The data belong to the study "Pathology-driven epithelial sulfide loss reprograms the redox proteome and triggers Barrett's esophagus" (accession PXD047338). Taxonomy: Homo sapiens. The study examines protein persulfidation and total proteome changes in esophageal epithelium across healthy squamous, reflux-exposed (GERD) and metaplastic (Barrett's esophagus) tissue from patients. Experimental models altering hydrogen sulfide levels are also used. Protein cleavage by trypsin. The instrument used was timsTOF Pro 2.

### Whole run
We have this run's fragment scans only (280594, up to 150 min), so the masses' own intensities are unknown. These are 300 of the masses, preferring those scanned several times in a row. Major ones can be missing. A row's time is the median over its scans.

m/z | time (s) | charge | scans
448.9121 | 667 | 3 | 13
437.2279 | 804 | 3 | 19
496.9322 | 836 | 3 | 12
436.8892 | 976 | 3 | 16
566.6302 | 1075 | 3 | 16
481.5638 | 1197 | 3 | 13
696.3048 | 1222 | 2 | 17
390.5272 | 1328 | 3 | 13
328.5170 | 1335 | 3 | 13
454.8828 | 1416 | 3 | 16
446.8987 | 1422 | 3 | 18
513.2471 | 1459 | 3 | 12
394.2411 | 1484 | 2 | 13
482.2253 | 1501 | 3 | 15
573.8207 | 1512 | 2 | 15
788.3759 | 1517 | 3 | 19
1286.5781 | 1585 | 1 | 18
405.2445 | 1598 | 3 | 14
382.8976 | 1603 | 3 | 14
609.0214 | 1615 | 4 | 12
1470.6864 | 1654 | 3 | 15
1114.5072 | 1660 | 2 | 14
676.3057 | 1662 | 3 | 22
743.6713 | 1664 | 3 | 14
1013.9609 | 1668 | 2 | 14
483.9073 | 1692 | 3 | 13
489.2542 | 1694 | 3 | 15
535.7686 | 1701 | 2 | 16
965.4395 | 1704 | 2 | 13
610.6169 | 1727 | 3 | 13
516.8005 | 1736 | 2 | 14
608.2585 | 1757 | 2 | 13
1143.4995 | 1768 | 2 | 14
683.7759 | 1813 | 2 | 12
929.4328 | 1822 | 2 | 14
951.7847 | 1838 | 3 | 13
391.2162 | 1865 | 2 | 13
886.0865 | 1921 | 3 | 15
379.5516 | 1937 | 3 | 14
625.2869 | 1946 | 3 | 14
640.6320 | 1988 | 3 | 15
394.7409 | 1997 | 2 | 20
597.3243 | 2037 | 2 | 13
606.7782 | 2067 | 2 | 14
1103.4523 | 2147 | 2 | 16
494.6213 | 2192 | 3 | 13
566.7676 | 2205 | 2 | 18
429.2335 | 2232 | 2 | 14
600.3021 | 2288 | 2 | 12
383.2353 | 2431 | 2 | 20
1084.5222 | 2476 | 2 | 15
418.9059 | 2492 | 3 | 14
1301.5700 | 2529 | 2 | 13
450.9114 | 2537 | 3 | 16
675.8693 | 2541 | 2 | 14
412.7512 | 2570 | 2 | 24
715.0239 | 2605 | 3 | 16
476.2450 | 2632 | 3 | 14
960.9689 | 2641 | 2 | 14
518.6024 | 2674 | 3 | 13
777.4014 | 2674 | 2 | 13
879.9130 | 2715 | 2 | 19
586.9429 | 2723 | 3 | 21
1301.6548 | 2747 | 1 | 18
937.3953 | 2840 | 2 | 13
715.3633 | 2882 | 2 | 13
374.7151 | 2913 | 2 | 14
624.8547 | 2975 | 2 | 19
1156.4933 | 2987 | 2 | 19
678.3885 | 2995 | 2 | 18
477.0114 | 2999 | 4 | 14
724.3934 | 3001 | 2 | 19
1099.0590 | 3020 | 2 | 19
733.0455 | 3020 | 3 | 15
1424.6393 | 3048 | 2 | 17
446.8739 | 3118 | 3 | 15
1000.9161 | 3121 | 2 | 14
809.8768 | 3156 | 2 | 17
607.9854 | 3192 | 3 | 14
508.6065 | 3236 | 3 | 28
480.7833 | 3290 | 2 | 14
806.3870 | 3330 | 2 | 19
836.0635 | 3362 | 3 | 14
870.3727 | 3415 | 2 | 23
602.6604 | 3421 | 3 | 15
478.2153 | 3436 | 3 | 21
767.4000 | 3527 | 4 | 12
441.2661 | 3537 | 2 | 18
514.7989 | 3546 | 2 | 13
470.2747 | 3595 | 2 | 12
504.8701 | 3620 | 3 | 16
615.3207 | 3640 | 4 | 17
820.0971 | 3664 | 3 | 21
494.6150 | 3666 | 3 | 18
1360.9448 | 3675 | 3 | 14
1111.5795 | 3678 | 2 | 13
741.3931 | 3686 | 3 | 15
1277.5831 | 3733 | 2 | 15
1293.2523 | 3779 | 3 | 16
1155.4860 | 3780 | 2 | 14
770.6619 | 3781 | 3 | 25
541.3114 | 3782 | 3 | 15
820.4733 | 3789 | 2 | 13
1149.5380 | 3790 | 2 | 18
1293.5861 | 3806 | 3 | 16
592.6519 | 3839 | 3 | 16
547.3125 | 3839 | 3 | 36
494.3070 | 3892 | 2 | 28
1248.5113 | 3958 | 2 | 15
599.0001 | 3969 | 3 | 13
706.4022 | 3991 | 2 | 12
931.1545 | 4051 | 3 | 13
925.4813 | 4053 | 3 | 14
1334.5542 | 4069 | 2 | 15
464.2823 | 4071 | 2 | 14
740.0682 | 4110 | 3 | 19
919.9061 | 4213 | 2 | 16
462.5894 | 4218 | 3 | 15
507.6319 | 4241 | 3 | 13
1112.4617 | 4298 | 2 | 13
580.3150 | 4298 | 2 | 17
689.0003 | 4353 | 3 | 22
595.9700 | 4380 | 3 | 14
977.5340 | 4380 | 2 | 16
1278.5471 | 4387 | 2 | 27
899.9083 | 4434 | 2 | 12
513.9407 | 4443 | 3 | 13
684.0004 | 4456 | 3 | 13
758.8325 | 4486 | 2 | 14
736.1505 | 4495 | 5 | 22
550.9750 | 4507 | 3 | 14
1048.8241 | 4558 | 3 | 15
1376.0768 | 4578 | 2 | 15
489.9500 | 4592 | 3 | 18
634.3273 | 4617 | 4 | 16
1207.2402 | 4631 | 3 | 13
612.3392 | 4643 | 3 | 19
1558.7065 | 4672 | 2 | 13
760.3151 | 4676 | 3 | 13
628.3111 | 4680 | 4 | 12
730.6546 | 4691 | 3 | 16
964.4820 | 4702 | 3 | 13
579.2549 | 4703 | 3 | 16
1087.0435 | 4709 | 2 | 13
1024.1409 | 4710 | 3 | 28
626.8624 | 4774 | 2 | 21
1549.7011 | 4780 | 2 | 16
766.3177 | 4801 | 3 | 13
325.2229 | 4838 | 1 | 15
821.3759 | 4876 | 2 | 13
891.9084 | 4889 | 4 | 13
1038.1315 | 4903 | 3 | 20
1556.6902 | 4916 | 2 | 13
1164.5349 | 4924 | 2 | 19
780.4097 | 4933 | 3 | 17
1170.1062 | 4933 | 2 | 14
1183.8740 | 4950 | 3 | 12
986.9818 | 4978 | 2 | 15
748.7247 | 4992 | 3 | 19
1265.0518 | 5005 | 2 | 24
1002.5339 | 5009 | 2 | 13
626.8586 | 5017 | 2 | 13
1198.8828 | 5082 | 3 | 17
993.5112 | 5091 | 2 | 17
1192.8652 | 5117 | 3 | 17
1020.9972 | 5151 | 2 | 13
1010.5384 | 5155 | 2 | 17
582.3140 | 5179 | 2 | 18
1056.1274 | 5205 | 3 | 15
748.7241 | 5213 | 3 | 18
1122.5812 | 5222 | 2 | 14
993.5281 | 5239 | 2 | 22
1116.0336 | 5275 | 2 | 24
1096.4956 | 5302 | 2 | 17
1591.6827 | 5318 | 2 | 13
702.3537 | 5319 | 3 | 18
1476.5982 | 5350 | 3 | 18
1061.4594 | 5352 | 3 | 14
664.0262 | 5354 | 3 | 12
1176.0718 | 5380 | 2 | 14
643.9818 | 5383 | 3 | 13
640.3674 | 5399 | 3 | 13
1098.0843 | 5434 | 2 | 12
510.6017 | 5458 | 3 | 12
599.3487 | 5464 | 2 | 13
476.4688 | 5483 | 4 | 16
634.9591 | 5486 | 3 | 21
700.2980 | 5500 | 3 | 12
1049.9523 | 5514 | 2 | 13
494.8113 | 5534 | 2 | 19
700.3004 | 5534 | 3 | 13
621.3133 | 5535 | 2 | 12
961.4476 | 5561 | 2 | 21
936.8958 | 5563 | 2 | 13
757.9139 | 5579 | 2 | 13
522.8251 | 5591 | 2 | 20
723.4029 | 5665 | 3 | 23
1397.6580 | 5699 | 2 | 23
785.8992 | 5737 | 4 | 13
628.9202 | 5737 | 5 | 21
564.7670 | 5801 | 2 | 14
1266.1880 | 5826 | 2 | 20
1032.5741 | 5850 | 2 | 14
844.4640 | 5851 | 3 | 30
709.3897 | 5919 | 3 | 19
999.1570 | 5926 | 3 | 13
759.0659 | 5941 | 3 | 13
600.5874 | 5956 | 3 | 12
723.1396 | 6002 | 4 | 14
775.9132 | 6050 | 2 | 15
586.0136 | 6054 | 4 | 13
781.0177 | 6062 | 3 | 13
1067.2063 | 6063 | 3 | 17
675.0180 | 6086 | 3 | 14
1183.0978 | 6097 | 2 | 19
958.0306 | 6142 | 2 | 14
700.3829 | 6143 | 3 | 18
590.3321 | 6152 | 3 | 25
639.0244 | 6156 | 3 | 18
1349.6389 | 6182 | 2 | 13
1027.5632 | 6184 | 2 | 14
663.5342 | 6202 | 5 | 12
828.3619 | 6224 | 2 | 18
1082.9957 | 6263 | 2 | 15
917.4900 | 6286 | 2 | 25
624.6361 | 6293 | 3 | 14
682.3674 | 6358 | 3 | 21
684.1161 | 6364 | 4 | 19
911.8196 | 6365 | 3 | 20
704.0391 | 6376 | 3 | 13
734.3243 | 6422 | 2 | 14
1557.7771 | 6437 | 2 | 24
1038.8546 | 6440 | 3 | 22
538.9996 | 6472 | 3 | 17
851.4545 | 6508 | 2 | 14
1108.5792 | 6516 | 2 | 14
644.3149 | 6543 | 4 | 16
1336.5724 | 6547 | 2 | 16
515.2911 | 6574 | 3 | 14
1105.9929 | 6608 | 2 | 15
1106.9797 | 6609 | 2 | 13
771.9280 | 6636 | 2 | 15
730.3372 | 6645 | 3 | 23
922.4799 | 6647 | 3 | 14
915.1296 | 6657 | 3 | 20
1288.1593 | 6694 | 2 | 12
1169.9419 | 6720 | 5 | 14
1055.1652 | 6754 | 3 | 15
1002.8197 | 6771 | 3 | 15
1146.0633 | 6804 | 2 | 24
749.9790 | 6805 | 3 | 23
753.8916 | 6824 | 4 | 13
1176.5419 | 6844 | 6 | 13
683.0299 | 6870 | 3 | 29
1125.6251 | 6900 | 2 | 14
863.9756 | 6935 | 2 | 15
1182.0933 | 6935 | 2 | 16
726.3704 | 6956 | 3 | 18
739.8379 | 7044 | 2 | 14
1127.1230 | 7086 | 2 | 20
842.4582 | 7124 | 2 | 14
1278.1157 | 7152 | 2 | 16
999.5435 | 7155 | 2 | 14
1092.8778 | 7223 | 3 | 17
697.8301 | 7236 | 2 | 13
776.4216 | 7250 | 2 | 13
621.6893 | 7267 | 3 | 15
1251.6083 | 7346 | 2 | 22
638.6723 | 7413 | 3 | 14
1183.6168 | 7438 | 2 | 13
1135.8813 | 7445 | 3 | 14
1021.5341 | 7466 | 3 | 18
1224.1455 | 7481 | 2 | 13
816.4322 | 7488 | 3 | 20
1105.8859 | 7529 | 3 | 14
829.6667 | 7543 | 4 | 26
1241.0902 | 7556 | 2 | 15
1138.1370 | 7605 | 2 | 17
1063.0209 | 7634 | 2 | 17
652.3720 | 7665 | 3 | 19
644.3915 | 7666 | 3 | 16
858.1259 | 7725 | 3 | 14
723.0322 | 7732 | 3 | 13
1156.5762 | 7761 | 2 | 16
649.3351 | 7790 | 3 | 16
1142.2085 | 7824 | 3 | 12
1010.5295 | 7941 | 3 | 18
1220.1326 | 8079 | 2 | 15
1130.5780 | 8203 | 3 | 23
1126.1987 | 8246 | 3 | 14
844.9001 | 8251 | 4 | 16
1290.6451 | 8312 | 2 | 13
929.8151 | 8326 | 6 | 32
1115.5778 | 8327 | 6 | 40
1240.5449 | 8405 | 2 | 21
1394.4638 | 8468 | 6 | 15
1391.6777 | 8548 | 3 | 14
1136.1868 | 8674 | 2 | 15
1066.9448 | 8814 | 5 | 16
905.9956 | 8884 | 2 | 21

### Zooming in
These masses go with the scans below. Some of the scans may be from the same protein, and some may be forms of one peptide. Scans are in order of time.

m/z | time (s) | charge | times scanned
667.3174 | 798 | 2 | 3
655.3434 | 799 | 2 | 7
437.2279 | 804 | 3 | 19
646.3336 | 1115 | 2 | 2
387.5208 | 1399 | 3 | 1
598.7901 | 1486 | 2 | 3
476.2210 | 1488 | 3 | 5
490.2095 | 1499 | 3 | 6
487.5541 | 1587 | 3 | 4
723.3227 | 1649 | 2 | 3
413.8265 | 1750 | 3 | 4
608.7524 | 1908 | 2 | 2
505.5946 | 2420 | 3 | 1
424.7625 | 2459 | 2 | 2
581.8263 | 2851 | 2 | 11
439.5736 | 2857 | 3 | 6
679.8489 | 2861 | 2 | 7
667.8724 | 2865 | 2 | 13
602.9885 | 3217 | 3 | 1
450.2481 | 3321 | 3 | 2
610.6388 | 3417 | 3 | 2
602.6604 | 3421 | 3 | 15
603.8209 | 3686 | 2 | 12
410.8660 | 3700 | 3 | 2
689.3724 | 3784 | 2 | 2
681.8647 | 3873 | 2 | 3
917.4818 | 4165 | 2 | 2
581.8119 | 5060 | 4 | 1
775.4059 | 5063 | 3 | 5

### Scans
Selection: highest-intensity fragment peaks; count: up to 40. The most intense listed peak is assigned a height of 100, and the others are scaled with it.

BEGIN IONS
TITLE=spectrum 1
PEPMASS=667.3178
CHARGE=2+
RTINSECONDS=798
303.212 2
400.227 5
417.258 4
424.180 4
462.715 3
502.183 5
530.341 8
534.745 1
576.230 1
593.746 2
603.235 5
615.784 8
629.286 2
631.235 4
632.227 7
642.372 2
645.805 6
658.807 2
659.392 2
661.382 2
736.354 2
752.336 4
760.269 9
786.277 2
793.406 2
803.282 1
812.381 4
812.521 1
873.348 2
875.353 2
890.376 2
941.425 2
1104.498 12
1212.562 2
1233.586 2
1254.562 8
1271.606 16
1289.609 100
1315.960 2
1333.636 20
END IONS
Interpreted peaks:
y2 +KR 303.212
y3 +N 417.258
y4 +I 530.341
y5 +E 659.392
y7 +E(+23.96)E 941.425
y8 +Y 1104.498
y3-NH3 400.227
b6-H2O 786.277
parent-NH3²⁺ 658.807
parent 1333.636
Peptide candidates:
* TKYEEEINKR + an aluminium ion in place of three protons (+23.958 Da) (site open) - about even

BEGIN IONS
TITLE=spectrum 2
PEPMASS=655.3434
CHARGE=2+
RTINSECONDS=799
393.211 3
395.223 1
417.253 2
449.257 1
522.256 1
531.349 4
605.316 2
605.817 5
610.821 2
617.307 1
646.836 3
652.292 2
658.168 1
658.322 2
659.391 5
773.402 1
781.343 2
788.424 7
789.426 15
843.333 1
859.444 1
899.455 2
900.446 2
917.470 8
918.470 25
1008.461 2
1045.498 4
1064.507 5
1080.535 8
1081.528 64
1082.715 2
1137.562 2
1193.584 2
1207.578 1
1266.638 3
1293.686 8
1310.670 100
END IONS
Interpreted peaks:
y3 +NKR 417.253
y5 +EI 659.391
y6 +E 788.424
y7 +E 917.470
y8 +Y 1080.535
b3 +TKY 393.211
b4 +E 522.256
y7-H2O 899.455
y7-NH3 900.446
parent-NH3²⁺ 646.836
Peptide candidates:
* TKYEEEINKR - highly likely

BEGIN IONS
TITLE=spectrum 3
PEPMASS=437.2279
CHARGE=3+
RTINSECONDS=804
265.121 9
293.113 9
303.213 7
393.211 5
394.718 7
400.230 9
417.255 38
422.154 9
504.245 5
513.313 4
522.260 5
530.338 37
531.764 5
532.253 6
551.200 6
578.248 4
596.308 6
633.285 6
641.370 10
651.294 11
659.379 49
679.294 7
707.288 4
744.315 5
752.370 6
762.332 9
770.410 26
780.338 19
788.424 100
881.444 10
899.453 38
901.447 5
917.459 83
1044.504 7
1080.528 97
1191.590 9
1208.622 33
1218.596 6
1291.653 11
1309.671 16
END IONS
The same neutral mass as scan 2, at another charge and at about the same time. Recurring here: that scan's b3, b4, y3, y5, y6, y7 and y8.
Interpreted peaks:
y2 +KR 303.213
y3 +N 417.255
y4 +I 530.338
y5 +E 659.379
y6 +E 788.424
y6²⁺ 394.718
y7 +E 917.459
y8 +Y 1080.528
y9 +K 1208.622
b3 +TKY 393.211
b4 +E 522.260
b5 +E 651.294
b6 +E 780.338
y3-NH3 400.230
y4-NH3 513.313
y5-H2O 641.370
y6-H2O 770.410
y7-H2O 899.453
y8-H2O²⁺ 531.764
y8-NH3²⁺ 532.253
y9-NH3 1191.590
y9-NH3²⁺ 596.308
b5-H2O 633.285
b6-H2O 762.332
parent 1309.671
YE internal 293.113
YEE internal 422.154
YEEE internal 551.200
Peptide candidates:
* TKYEEEINKR - almost certain

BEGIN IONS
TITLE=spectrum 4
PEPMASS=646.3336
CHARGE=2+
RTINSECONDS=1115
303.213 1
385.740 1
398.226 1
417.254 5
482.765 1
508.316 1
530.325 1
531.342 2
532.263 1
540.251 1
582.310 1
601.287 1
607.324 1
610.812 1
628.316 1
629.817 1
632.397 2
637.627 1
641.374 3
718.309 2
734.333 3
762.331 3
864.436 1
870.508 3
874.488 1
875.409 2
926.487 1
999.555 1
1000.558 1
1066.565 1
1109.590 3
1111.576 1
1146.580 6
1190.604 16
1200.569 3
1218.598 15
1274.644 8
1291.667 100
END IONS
Interpreted peaks:
y2 +KR 303.213
y3 +N 417.254
y5 +E(-18.01)I 641.374
y9 1190.604
b6 762.331
b7 +I 875.409
a6 734.333
Peptide candidates:
* TKYEEE(-18.01)INKR - less likely
* TKYEE(-18.01)EINKR - less likely
* TKYE(-18.01)EEINKR - less likely

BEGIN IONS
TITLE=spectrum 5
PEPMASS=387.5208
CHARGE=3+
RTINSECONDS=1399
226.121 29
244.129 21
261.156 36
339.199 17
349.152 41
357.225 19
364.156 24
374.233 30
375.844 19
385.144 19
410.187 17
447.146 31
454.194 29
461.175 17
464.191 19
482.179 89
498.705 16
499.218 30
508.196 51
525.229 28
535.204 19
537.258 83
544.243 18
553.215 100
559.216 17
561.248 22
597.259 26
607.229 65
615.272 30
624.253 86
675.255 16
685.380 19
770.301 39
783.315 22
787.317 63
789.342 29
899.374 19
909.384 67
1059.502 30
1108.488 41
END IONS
Interpreted peaks:
y2 +NK 261.156
y3 +L 374.233
b2 +KD 244.129
b4 +VD(+23.96) 482.179
b5 +A 553.215
b6 +A 624.253
b7 +Y 787.317
b2-H2O 226.121
b5-H2O 535.204
b6-NH3 607.229
b7-NH3 770.301
b9-NH3²⁺ 499.218
Peptide candidates:
* KDVDAAYLNK and an aluminium ion in place of three protons (+23.958 Da), position not fixed by the fragments - highly likely

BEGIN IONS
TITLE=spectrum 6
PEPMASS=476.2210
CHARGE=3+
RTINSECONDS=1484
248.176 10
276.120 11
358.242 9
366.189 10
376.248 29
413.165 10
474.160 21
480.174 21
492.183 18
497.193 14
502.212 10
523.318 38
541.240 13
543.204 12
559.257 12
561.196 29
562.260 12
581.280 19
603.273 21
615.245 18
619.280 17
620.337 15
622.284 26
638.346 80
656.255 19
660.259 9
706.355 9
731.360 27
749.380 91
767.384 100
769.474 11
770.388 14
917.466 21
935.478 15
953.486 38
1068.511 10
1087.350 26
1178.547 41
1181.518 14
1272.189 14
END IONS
Interpreted peaks: nothing assigned
Peptide candidates: no peptide assigned

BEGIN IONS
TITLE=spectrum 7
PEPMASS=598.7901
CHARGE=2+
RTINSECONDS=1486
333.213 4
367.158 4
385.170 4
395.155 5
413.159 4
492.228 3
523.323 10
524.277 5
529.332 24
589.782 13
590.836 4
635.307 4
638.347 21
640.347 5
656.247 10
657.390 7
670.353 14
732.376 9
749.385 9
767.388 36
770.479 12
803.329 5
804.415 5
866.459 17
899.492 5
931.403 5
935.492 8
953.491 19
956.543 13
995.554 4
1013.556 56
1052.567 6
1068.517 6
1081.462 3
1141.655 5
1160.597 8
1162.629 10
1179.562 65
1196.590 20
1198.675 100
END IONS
Interpreted peaks:
y4 523.323
y5 +D 638.347
y6 +E 767.388
y7 +V 866.459
y8 +S 953.491
y9 +D 1068.517
y6-H2O 749.385
b6-H2O 656.247
parent-H2O²⁺ 589.782
Peptide candidates:
* QDSVEDFKTK - almost certain

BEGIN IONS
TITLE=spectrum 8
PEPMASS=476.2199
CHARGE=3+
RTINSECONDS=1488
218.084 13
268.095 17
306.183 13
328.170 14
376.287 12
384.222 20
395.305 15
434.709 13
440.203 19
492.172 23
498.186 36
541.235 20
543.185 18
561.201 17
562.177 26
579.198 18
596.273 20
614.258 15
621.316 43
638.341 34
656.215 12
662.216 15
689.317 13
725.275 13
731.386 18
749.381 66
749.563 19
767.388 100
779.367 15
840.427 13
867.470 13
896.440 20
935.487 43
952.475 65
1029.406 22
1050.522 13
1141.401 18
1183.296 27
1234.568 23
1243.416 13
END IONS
Interpreted peaks:
y5 638.341
y6 +E 767.388
y8 +S(-18.01)V 935.487
y9 +D 1050.522
b4 492.172
b5 +S(-18.01) 561.201
y5-NH3 621.316
y6-H2O 749.381
b5-H2O 543.185
Peptide candidates:
* TM(+15.99)QDS(-18.01)VEDFKTK - less likely

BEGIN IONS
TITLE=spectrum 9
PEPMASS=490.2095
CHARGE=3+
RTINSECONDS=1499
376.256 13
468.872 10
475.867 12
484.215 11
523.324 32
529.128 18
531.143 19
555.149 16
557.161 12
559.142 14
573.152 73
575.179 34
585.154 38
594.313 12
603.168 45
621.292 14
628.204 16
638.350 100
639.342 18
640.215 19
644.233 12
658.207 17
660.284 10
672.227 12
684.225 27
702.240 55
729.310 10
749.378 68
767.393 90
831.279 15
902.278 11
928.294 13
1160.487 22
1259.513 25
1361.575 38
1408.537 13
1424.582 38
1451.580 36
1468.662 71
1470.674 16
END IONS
Interpreted peaks:
y3 +KTK 376.256
y4 +F 523.324
y5 +D 638.350
y6 +E 767.393
b5 603.168
b6 +V 702.240
b7 +E 831.279
y6-H2O 749.378
b5-H2O 585.154
b6-H2O 684.225
b8-H2O 928.294
parent-H2O³⁺ 484.215
Peptide candidates:
* TM(+15.99)QDSVEDFKTK and an aluminium ion in place of three protons (+23.958 Da), position not fixed by the fragments - about even

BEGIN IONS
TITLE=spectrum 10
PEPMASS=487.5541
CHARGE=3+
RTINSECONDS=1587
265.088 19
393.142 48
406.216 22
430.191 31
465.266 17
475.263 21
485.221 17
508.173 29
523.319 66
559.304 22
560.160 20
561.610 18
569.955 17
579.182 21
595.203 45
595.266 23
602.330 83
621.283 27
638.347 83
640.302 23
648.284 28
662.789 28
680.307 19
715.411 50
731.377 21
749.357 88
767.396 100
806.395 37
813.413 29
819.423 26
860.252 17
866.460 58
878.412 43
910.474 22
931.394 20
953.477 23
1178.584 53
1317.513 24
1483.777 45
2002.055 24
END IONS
Compared with scan 7, this peptide measures about 264.07 Da heavier. Shared peaks include scan 7's y4, y5, y6, y7 and y8.
Interpreted peaks:
y4 523.319
y5 +D 638.347
y6 +E 767.396
y7 +V 866.460
y8 +S 953.477
y11²⁺ +M(+31.99)QD 680.307
b2 +TM(+31.99) 265.088
b3 +Q 393.142
b4 +D 508.173
b5 +S 595.203
y10-H2O 1178.584
QDSV internal 430.191
Peptide candidates:
* TM(+31.99)QDSVEDFKTK - highly likely

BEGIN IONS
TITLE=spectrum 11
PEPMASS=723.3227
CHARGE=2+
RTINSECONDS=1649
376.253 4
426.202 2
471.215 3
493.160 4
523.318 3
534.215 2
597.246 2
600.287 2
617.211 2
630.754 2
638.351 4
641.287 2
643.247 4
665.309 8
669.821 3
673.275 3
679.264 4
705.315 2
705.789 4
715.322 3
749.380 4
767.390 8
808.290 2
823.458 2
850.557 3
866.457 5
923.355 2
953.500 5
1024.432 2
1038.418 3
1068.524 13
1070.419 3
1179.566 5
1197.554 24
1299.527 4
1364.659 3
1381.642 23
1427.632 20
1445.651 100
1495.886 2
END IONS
Against scan 10, this peptide measures about 15.01 Da lighter. Recurring here: that scan's y4, y5, y6 and y7. Moved by the same mass: scan 10's b4 to 493.160.
Interpreted peaks:
y3 +KTK 376.253
y4 +F 523.318
y5 +D 638.351
y6 +E 767.390
y7 +V 866.457
y8 +S 953.500
y9 +D 1068.524
y10 +Q(+0.98) 1197.554
b4 493.160
b6 +SV 679.264
b7 +E 808.290
b9 +DF 1070.419
b11 +KT 1299.527
y6-H2O 749.380
y10-H2O 1179.566
Peptide candidates:
* TM(+15.99)Q(+0.98)DSVEDFKTK - almost certain

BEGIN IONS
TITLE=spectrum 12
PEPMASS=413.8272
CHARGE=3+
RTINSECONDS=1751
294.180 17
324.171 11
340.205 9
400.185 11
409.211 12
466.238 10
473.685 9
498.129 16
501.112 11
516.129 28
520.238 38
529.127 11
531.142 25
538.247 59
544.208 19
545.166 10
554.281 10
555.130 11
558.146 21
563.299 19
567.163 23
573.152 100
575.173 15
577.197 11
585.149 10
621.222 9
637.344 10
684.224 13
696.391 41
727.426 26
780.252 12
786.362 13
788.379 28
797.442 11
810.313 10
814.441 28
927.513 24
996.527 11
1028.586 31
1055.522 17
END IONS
Interpreted peaks:
y2 +FK 294.180
y3 +D 409.211
y4 +E 538.247
b4 516.129
y4-H2O 520.238
b4-H2O 498.129
b5-H2O 585.149
b6-H2O 684.224
Peptide candidates:
* TM(+15.99)QDSVEDFK, carrying an aluminium ion in place of three protons (+23.958 Da) at an undetermined site - about even

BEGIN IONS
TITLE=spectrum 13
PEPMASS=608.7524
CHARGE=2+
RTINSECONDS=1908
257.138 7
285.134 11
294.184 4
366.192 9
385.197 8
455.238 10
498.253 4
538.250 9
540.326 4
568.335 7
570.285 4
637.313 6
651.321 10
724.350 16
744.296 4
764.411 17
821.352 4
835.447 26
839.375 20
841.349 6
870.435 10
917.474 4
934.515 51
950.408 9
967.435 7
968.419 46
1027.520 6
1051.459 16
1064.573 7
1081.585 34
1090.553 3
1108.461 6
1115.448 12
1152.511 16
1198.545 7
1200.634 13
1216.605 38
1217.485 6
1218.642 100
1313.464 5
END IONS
Relative to scan 11, this peptide measures about 229.14 Da lighter. Shifted by that mass: that scan's y4 to 294.184 (y2 here), y6 to 538.250 (y4 here), y7 to 637.313 (y5 here), y8 to 724.350 (y6 here), y9 to 839.375 (y7 here).
Interpreted peaks:
y2 +FK 294.184
y4 +ED 538.250
y5 +V 637.313
y6 +S 724.350
y7 +D 839.375
y8 +Q(+0.98) 968.419
y9 +M(+15.99) 1115.448
y8-H2O 950.408
y9-CH4SO 1051.459
Peptide candidates:
* TM(+15.99)Q(+0.98)DSVEDFK - almost certain

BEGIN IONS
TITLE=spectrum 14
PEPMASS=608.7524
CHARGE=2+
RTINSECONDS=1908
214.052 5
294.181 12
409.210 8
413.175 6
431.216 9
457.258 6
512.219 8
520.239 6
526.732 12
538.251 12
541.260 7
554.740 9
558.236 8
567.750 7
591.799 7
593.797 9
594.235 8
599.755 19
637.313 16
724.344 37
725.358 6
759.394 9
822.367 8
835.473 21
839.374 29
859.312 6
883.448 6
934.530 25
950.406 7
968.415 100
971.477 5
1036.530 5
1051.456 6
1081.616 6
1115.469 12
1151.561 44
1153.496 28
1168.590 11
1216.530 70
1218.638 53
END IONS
Same precursor as scan 13 and at about the same time. Recurring here: that scan's y2, y4, y5, y6, y7, y8 and y9.
Interpreted peaks:
y2 +FK 294.181
y3 +D 409.210
y4 +E 538.251
y5 +V 637.313
y6 +S 724.344
y7 +D 839.374
y8 +Q(+0.98) 968.415
y9 +M(+15.99) 1115.469
y9²⁺ 558.236
y4-H2O 520.239
y7-NH3 822.367
y8-H2O 950.406
y9-CH4SO 1051.456
parent-H2O²⁺ 599.755
Peptide candidates:
* TM(+15.99)Q(+0.98)DSVEDFK - almost certain

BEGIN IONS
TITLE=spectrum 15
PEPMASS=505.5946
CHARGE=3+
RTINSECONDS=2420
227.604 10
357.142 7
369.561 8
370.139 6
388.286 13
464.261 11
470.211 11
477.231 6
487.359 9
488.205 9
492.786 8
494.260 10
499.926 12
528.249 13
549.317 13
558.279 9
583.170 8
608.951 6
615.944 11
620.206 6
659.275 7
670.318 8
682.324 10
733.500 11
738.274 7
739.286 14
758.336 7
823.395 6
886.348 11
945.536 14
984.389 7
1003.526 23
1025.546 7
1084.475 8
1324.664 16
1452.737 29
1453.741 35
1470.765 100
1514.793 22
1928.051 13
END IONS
Interpreted peaks:
y3 +LKK 388.286
y4 +V 487.359
y6 +FV 733.500
y9²⁺ +END(+23.96) 558.279
parent-NH3³⁺ 499.926
parent 1514.793
Peptide candidates:
* RTAAENDFVVLKK and an aluminium ion in place of three protons (+23.958 Da), position not fixed by the fragments - about even

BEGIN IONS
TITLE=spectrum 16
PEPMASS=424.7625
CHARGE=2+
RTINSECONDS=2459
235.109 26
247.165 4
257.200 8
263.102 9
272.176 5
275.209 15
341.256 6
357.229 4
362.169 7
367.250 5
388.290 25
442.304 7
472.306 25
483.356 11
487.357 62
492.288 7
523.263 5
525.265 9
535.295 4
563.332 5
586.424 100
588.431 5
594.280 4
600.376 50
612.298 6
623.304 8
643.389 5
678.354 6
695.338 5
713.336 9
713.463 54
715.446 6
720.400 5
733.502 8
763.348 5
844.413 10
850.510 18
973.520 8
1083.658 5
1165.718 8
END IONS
Interpreted peaks:
y2 +KK 275.209
y3 +L 388.290
y4 +V 487.357
y5 +V 586.424
y6 +F 733.502
y6²⁺ 367.250
b2 +DF 263.102
b3 +V 362.169
a2 235.109
Peptide candidates:
* DFVVLKK - almost certain

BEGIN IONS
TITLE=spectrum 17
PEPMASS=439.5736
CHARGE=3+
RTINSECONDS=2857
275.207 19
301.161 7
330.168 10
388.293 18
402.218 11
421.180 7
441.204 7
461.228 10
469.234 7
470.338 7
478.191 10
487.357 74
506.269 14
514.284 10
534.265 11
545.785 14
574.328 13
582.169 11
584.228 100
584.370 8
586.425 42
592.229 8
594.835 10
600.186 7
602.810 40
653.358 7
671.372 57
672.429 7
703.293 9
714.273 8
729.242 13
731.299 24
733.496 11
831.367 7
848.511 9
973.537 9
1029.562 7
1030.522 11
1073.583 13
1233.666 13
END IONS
Interpreted peaks:
y2 +KK 275.207
y3 +L 388.293
y4 +V 487.357
y5 +V 586.425
y6 +F 733.496
y7 +D 848.511
y11 1233.666
b6 584.228
b7 +F 731.299
y4-NH3 470.338
y9-H2O 1073.583
b7-NH3 714.273
Peptide candidates:
* T(-18.01)AAENDFVVLKK - about even
* TAAE(-18.01)NDFVVLKK - about even
* TAAEND(-18.01)FVVLKK - less likely

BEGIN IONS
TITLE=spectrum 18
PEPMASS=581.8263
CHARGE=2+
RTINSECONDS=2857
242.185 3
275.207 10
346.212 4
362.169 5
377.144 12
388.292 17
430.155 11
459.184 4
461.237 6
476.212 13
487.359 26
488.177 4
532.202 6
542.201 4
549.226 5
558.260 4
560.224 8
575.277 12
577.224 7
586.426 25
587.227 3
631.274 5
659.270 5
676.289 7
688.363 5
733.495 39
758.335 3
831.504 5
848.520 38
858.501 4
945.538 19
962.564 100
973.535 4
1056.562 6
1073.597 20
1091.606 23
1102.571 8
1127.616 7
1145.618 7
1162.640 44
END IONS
Against scan 16, this peptide measures about 314.13 Da heavier. Shared peaks include that scan's y2, y3, y4, y5 and y6. Moved by the same mass: that scan's b2 to 577.224 (b5 here), b3 to 676.289 (b6 here).
Interpreted peaks:
y2 +KK 275.207
y3 +L 388.292
y4 +V 487.359
y5 +V 586.426
y6 +F 733.495
y7 +D 848.520
y8 +N 962.564
y9 +E 1091.606
b4 430.155
b5 +F 577.224
b6 +V 676.289
y8-NH3 945.538
y9-H2O 1073.597
b6-NH3 659.270
b7-NH3 758.335
a5 549.226
parent 1162.640
LK internal 242.185
FVV internal 346.212
DFV internal 362.169
NDF internal 377.144
DFVV internal 461.237
NDFV internal 476.212
Peptide candidates:
* AENDFVVLKK - almost certain

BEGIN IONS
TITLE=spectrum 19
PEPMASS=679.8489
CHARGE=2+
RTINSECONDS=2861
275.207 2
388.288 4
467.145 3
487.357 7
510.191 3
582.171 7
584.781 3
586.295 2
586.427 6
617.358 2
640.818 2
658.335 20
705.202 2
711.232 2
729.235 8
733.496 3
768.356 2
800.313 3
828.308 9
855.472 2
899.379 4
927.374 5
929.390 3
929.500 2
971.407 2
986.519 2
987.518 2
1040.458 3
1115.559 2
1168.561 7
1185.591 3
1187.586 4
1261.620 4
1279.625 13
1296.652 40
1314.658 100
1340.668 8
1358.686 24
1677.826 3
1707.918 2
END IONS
Interpreted peaks:
y2 +KK 275.207
y3 +L 388.288
y4 +V 487.357
y5 +V 586.427
y6 +F 733.496
y8 +ND(+23.96) 986.519
y9 +E 1115.559
b9 971.407
parent 1358.686
y8 13C 987.518
Peptide candidates:
* TAAENDFVVLKK + an aluminium ion in place of three protons (+23.958 Da) (site open) - about even

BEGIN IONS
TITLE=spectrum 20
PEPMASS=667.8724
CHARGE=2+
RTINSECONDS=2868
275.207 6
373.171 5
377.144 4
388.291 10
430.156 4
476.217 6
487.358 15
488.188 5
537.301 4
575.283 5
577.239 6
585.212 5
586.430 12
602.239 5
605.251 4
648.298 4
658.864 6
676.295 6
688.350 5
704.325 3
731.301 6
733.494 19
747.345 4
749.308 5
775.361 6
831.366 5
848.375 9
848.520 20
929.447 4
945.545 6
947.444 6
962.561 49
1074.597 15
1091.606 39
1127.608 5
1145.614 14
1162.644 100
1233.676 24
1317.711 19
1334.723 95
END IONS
Against scan 18, this peptide measures about 172.09 Da heavier. Shared peaks include that scan's y2, y3, y4, y5, y6, y7, y8 and y9. Shifted by that mass: that scan's b4 to 602.239 (b6 here), b5 to 749.308 (b7 here), b6 to 848.375 (b8 here).
Interpreted peaks:
y2 +KK 275.207
y3 +L 388.291
y4 +V 487.358
y5 +V 586.430
y6 +F 733.494
y7 +D 848.520
y8 +N 962.561
y9 +E 1091.606
y10 +A 1162.644
y11 +A 1233.676
b4 373.171
b6 +ND 602.239
b7 +F 749.308
b8 +V 848.375
b9 +V 947.444
y8-NH3 945.545
y9-H2O²⁺ 537.301
y10-NH3 1145.614
b6-NH3 585.212
b7-H2O 731.301
parent-H2O²⁺ 658.864
parent 1334.723
NDF internal 377.144
AEND internal 430.156
Peptide candidates:
* TAAENDFVVLKK - almost certain

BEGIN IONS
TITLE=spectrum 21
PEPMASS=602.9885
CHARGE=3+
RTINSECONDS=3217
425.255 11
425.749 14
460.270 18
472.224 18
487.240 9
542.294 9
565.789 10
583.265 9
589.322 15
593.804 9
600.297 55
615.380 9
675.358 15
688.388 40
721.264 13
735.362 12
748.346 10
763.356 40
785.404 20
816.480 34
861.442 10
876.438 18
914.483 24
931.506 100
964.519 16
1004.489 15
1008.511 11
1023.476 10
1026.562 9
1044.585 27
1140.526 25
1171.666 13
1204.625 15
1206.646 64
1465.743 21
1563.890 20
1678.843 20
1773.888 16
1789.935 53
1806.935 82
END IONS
Interpreted peaks:
y4 460.270
y5 +E 589.322
y6 +V 688.388
y7 +K 816.480
y8 +N(+0.98) 931.506
y9 +L 1044.585
y12²⁺ +AAY 675.358
y15 +DVD 1678.843
b6 600.297
b7 +Y 763.356
b8 +L 876.438
y8-NH3 914.483
y9-H2O 1026.562
b6-NH3 583.265
b9-H2O²⁺ 487.240
a7 735.362
parent 1806.935
Peptide candidates:
* KDVDAAYLN(+0.98)KVELEAK - almost certain

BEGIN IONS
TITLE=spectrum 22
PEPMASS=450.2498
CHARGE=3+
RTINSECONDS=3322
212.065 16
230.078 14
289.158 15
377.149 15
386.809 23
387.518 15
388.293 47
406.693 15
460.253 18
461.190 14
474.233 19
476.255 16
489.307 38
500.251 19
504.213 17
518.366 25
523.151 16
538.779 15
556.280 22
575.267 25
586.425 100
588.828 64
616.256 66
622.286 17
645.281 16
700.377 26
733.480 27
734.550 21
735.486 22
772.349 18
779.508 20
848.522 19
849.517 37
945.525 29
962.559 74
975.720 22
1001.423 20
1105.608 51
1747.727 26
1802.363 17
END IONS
Relative to scan 20, the neutral mass is about 14.00 Da heavier. Recurring here: that scan's y3, y5, y6, y7 and y8. Shifted by that mass: scan 20's y9 to 1105.608.
Interpreted peaks:
y3 +LKK 388.293
y5 +VV 586.425
y6 +F 733.480
y7 +D 848.522
y8 +N 962.559
y9 +E(+14.02) 1105.608
y10²⁺ +A 588.828
b6 616.256
y8-NH3 945.525
ND internal 230.078
Peptide candidates:
* TAAE(+14.02)NDFVVLKK - highly likely

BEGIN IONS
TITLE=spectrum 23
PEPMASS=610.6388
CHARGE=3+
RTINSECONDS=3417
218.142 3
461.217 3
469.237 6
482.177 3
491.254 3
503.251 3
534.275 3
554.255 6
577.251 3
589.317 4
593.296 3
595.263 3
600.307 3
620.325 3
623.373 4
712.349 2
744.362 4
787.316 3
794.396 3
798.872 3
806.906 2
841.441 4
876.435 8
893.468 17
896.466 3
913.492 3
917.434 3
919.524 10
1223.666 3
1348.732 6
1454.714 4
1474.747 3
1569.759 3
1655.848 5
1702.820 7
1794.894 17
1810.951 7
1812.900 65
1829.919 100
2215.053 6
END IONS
Interpreted peaks:
y6 712.349
y13²⁺ 744.362
b6 600.307
b8 +YL 876.435
b14²⁺ 806.906
y5-H2O 595.263
y8-NH3²⁺ 469.237
y14-NH3 1569.759
Peptide candidates:
* KDVDAAYLNKVELEAK plus an aluminium ion in place of three protons (+23.958 Da), site not determined - about even

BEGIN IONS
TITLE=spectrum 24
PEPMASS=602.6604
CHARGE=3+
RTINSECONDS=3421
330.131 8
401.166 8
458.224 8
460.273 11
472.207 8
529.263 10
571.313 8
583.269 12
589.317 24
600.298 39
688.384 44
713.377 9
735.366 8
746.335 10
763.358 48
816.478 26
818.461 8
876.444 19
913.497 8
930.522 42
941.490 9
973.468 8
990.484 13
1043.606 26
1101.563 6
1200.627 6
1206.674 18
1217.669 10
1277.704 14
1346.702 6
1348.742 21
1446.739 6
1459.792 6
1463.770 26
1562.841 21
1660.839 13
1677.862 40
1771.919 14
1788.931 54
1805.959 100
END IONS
Against scan 21, the neutral mass is about 0.98 Da lighter. Recurring here: scan 21's b6, b7, b8, y4, y5, y6 and y7. Shifted by that mass: scan 21's y8 to 930.522, y9 to 1043.606, y15 to 1677.862.
Interpreted peaks:
y4 460.273
y5 +E 589.317
y6 +V 688.384
y7 +K 816.478
y8 +N 930.522
y9 +L 1043.606
y10 +Y 1206.674
y11 +A 1277.704
y12 +A 1348.742
y13 +D 1463.770
y14 +V 1562.841
y15 +D 1677.862
b4 458.224
b5 +A 529.263
b6 +A 600.298
b7 +Y 763.358
b8 +L 876.444
b9 +N 990.484
b12 +KVE 1346.702
b13 +L 1459.792
y5-H2O 571.313
y8-NH3 913.497
y13-NH3 1446.739
y15-NH3 1660.839
b6-NH3 583.269
b7-NH3 746.335
b9-NH3 973.468
b10-NH3 1101.563
b11-NH3 1200.627
a7 735.366
parent 1805.959
DVD internal 330.131
DVDA internal 401.166
Peptide candidates:
* KDVDAAYLNKVELEAK - almost certain

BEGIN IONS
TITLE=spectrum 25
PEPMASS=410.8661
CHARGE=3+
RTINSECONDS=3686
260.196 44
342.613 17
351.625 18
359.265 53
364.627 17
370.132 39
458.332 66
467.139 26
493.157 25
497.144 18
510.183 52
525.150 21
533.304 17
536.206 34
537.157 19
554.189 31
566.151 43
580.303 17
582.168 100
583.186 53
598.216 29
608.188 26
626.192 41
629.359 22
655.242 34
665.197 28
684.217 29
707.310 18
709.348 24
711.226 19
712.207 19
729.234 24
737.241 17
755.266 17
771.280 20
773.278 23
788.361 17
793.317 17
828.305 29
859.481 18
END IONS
Interpreted peaks:
y2 +LK 260.196
y3 +V 359.265
y4 +V 458.332
b6 626.192
b7 +F 773.278
b6-H2O 608.188
b7-H2O 755.266
Peptide candidates:
* TAAENDFVVLK and an aluminium ion in place of three protons (+23.958 Da), position not fixed by the fragments - about even

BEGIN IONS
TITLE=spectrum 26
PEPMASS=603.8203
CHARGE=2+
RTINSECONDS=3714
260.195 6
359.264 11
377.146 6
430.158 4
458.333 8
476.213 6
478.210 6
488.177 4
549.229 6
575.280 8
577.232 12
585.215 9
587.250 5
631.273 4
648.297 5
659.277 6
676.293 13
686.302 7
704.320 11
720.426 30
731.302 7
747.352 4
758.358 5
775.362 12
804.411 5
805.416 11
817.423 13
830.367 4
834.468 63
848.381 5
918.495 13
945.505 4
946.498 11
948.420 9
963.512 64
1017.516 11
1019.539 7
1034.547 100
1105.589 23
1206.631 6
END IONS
Relative to scan 20, this peptide measures about 128.10 Da lighter. Recurring here: scan 20's b8. Moved by the same mass: scan 20's y5 to 458.333 (y4 here), y7 to 720.426 (y6 here), y8 to 834.468 (y7 here), y9 to 963.512 (y8 here), y10 to 1034.547 (y9 here).
Interpreted peaks:
y2 +LK 260.195
y3 +V 359.264
y4 +V 458.333
y6 +DF 720.426
y7 +N 834.468
y8 +E 963.512
y9 +A 1034.547
y10 +A 1105.589
b8 848.381
y8-H2O 945.505
y9-NH3 1017.516
b6-NH3 585.215
b7-H2O 731.302
b8-H2O 830.367
parent 1206.631
NDF internal 377.146
AEND internal 430.158
NDFV internal 476.213
Peptide candidates:
* TAAENDFVVLK - almost certain

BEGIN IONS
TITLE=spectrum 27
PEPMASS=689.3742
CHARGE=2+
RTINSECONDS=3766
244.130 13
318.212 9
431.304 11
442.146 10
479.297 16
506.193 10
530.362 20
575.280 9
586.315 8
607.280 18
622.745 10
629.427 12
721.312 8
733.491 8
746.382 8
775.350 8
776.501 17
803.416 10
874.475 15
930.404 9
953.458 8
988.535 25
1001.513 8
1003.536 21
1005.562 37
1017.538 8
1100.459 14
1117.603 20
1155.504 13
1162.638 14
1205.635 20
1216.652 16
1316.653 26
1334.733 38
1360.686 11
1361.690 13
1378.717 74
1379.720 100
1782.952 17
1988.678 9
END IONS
Compared with scan 20, this peptide measures about 43.00 Da heavier. Moved by the same mass: scan 20's y2 to 318.212, y3 to 431.304, y4 to 530.362, y5 to 629.427, y6 to 776.501.
Interpreted peaks:
y2 +K(+43.01)K 318.212
y3 +L 431.304
y4 +V 530.362
y5 +V 629.427
y6 +F 776.501
y8 +ND 1005.562
y10 +AE 1205.635
b3 +TAA 244.130
y8-NH3 988.535
y9-NH3 1117.603
b9-NH3 930.404
Peptide candidates:
* TAAENDFVVLK(+43.01)K - more likely than not
* TAAENDFVVLKK(+43.01) - less likely

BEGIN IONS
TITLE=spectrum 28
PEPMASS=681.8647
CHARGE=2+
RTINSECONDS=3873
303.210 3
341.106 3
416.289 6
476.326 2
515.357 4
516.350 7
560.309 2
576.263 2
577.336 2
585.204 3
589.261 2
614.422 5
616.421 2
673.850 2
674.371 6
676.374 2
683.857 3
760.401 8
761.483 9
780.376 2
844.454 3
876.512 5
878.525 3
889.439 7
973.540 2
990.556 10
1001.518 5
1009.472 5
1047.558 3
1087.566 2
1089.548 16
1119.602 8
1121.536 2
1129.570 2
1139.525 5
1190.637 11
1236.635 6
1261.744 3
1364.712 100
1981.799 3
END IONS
Relative to scan 20, the neutral mass is about 27.98 Da heavier. Moved by the same mass: scan 20's y5 to 614.422, y6 to 761.483, y7 to 876.512, y8 to 990.556, y9 to 1119.602.
Interpreted peaks:
y3 +LK(+27.99)K 416.289
y4 +V 515.357
y5 +V 614.422
y6 +F 761.483
y7 +D 876.512
y8 +N 990.556
y9 +E 1119.602
y9²⁺ 560.309
y10 +A 1190.637
y8-NH3 973.540
b6-NH3 585.204
Peptide candidates:
* TAAENDFVVLK(+27.99)K - more likely than not
* TAAENDFVVLKK(+27.99) - less likely

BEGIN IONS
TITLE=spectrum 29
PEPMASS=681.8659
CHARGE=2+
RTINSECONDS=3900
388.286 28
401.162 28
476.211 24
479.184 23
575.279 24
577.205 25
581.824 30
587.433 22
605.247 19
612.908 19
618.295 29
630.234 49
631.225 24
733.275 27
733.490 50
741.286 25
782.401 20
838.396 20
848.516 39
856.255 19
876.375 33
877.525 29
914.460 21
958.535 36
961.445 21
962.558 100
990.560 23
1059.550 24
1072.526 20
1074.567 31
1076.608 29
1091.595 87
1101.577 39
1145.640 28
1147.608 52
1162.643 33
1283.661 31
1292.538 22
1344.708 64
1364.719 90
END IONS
Compared with scan 20, the neutral mass is about 27.99 Da heavier. Shared peaks include scan 20's y3, y6, y7, y8, y9 and y10. Shifted by that mass: that scan's b4 to 401.162, b6 to 630.234, b8 to 876.375.
Interpreted peaks:
y3 +LKK 388.286
y6 +FVV 733.490
y7 +D 848.516
y8 +N 962.558
y9 +E 1091.595
y10 +A 1162.643
y10²⁺ 581.824
b4 401.162
b6 +ND 630.234
b8 +FV 876.375
y9-NH3 1074.567
NDFV internal 476.211
Peptide candidates:
* (+27.99)-TAAENDFVVLKK - more likely than not
* T(+27.99)AAENDFVVLKK - less likely

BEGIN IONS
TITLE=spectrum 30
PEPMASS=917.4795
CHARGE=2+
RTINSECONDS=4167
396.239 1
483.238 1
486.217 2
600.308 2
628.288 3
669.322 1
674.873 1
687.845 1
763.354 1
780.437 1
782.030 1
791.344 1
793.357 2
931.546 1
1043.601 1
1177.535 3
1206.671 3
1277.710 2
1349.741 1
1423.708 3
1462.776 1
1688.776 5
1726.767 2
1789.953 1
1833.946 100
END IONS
Interpreted peaks:
y9 1043.601
y10 +Y 1206.671
y11 +A 1277.710
y12²⁺ +A 674.873
b4 486.217
b6 +AA 628.288
b7 +Y 791.344
b12²⁺ 687.845
a7 763.354
parent 1833.946
Peptide candidates:
* K(+27.99)DVDAAYLNKVELEAK - about even

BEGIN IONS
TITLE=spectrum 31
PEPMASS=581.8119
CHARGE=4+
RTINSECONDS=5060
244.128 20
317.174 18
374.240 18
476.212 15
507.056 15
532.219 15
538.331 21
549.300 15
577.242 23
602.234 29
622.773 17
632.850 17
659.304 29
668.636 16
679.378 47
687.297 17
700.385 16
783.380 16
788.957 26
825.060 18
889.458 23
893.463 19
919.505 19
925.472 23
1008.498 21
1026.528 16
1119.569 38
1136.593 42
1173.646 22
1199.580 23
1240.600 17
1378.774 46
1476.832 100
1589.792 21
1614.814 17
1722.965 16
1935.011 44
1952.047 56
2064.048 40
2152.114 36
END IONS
Relative to scan 20, this peptide measures about 989.49 Da heavier. Shared peaks include scan 20's b6. Shifted by that mass: that scan's y4 to 1476.832 (y13 here), y6 to 1722.965 (y15 here), y8 to 1952.047 (y17 here), y10 to 2152.114 (y19 here).
Interpreted peaks:
y3 +LNK 374.240
y6 +AAY 679.378
y8 +VD 893.463
y9 +D 1008.498
y10 +K 1136.593
y11²⁺ +K 632.850
y13 +VL 1476.832
y15 +FV 1722.965
y16²⁺ +D 919.505
y17 +N 1952.047
y19 +AE 2152.114
b3 +TAA 244.128
b6 +END 602.234
b19 2064.048
y10-NH3 1119.569
y17-NH3 1935.011
NDFV internal 476.212
Peptide candidates:
* TAAENDFVVLKKDVDAAYLNK - almost certain

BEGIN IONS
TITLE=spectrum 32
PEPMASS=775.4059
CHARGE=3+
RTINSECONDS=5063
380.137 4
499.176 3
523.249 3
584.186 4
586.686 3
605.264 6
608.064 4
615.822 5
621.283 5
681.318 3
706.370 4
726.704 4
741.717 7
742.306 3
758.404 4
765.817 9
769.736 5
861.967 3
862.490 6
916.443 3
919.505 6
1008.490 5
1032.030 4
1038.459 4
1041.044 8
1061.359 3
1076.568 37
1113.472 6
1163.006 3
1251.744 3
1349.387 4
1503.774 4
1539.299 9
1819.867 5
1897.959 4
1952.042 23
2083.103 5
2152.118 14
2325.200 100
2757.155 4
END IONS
The same neutral mass as scan 31, at another charge and at about the same time. Shared peaks include that scan's y9, y16²⁺, y17 and y19.
Interpreted peaks:
y9 1008.490
y16²⁺ 919.505
y17 +N 1952.042
y18²⁺ +E 1041.044
y19 +A 2152.118
y19²⁺ 1076.568
y18-H2O²⁺ 1032.030
parent-NH3³⁺ 769.736
Peptide candidates:
* TAAENDFVVLKKDVDAAYLNK - highly likely

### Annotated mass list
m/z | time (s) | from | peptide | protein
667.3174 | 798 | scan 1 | TKYEEEINKR and an aluminium ion in place of three protons (+23.958 Da), position not fixed by the fragments (only a guess) | KRT4 (or a close relative), a contaminant, if the peptide is right
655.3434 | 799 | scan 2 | TKYEEEINKR | KRT4 (or a close relative), a contaminant
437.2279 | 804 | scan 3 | TKYEEEINKR | KRT4 (or a close relative), a contaminant
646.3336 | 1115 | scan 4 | TKYEEE(-18.01)INKR (only a guess) | KRT4 (or a close relative), a contaminant, if the peptide is right
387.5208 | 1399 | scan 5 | KDVDAAYLNK with an aluminium ion in place of three protons (+23.958 Da); the site is not settled | KRT4 (or a close relative), a contaminant
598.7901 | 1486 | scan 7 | QDSVEDFKTK | KRT4 (or a close relative), a contaminant
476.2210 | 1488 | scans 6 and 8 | TM(+15.99)QDS(-18.01)VEDFKTK (only a guess) | KRT4 (or a close relative), a contaminant, if the peptide is right
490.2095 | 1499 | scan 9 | TM(+15.99)QDSVEDFKTK and an aluminium ion in place of three protons (+23.958 Da), position not fixed by the fragments (only a guess) | KRT4 (or a close relative), a contaminant, if the peptide is right
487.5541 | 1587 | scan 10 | TM(+31.99)QDSVEDFKTK | KRT4 (or a close relative), a contaminant
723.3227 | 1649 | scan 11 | TM(+15.99)Q(+0.98)DSVEDFKTK | KRT4 (or a close relative), a contaminant
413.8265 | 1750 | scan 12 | TM(+15.99)QDSVEDFK with an aluminium ion in place of three protons (+23.958 Da) (unlocalised) (only a guess) | KRT4 (or a close relative), a contaminant, if the peptide is right
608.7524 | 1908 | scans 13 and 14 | TM(+15.99)Q(+0.98)DSVEDFK | KRT4 (or a close relative), a contaminant
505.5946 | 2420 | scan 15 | RTAAENDFVVLKK with an aluminium ion in place of three protons (+23.958 Da) (unlocalised) (only a guess) | KRT4 (or a close relative), a contaminant, if the peptide is right
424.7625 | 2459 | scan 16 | DFVVLKK | KRT4 (or a close relative), a contaminant
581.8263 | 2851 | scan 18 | AENDFVVLKK | KRT4 (or a close relative), a contaminant
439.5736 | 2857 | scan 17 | T(-18.01)AAENDFVVLKK (site uncertain) | KRT4 (or a close relative), a contaminant
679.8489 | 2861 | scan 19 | TAAENDFVVLKK and an aluminium ion in place of three protons (+23.958 Da), position not fixed by the fragments (only a guess) | KRT4 (or a close relative), a contaminant, if the peptide is right
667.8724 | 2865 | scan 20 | TAAENDFVVLKK | KRT4 (or a close relative), a contaminant
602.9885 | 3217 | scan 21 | KDVDAAYLN(+0.98)KVELEAK | KRT4 (or a close relative), a contaminant
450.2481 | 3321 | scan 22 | TAAE(+14.02)NDFVVLKK | KRT4 (or a close relative), a contaminant
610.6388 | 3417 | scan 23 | KDVDAAYLNKVELEAK + an aluminium ion in place of three protons (+23.958 Da) (site open) (only a guess) | KRT4 (or a close relative), a contaminant, if the peptide is right
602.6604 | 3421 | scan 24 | KDVDAAYLNKVELEAK | KRT4 (or a close relative), a contaminant
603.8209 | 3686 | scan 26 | TAAENDFVVLK | KRT4 (or a close relative), a contaminant
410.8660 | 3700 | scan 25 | TAAENDFVVLK with an aluminium ion in place of three protons (+23.958 Da) (unlocalised) (only a guess) | KRT4 (or a close relative), a contaminant, if the peptide is right
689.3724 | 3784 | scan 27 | TAAENDFVVLK(+43.01)K (site uncertain) | KRT4 (or a close relative), a contaminant
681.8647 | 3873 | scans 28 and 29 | TAAENDFVVLK(+27.99)K (site uncertain) | KRT4 (or a close relative), a contaminant
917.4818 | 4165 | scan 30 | K(+27.99)DVDAAYLNKVELEAK (only a guess) | KRT4 (or a close relative), a contaminant, if the peptide is right
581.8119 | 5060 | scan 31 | TAAENDFVVLKKDVDAAYLNK | KRT4 (or a close relative), a contaminant
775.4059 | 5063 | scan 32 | TAAENDFVVLKKDVDAAYLNK | KRT4 (or a close relative), a contaminant

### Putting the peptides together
- Scans 2, 3, 5, 7, 10, 11, 13, 14, 16, 17, 18, 20, 21, 22, 24, 26, 27, 28, 29, 31 and 32: 11 peptides of Keratin, type II cytoskeletal 4 (KRT4, P19013), a common contaminant. These scans cover residues 215-261 of its 520 residues. 1 of the peptides could also come from a close relative. Scans 1, 4, 8, 9, 12, 15, 19, 23, 25 and 30 may belong here too.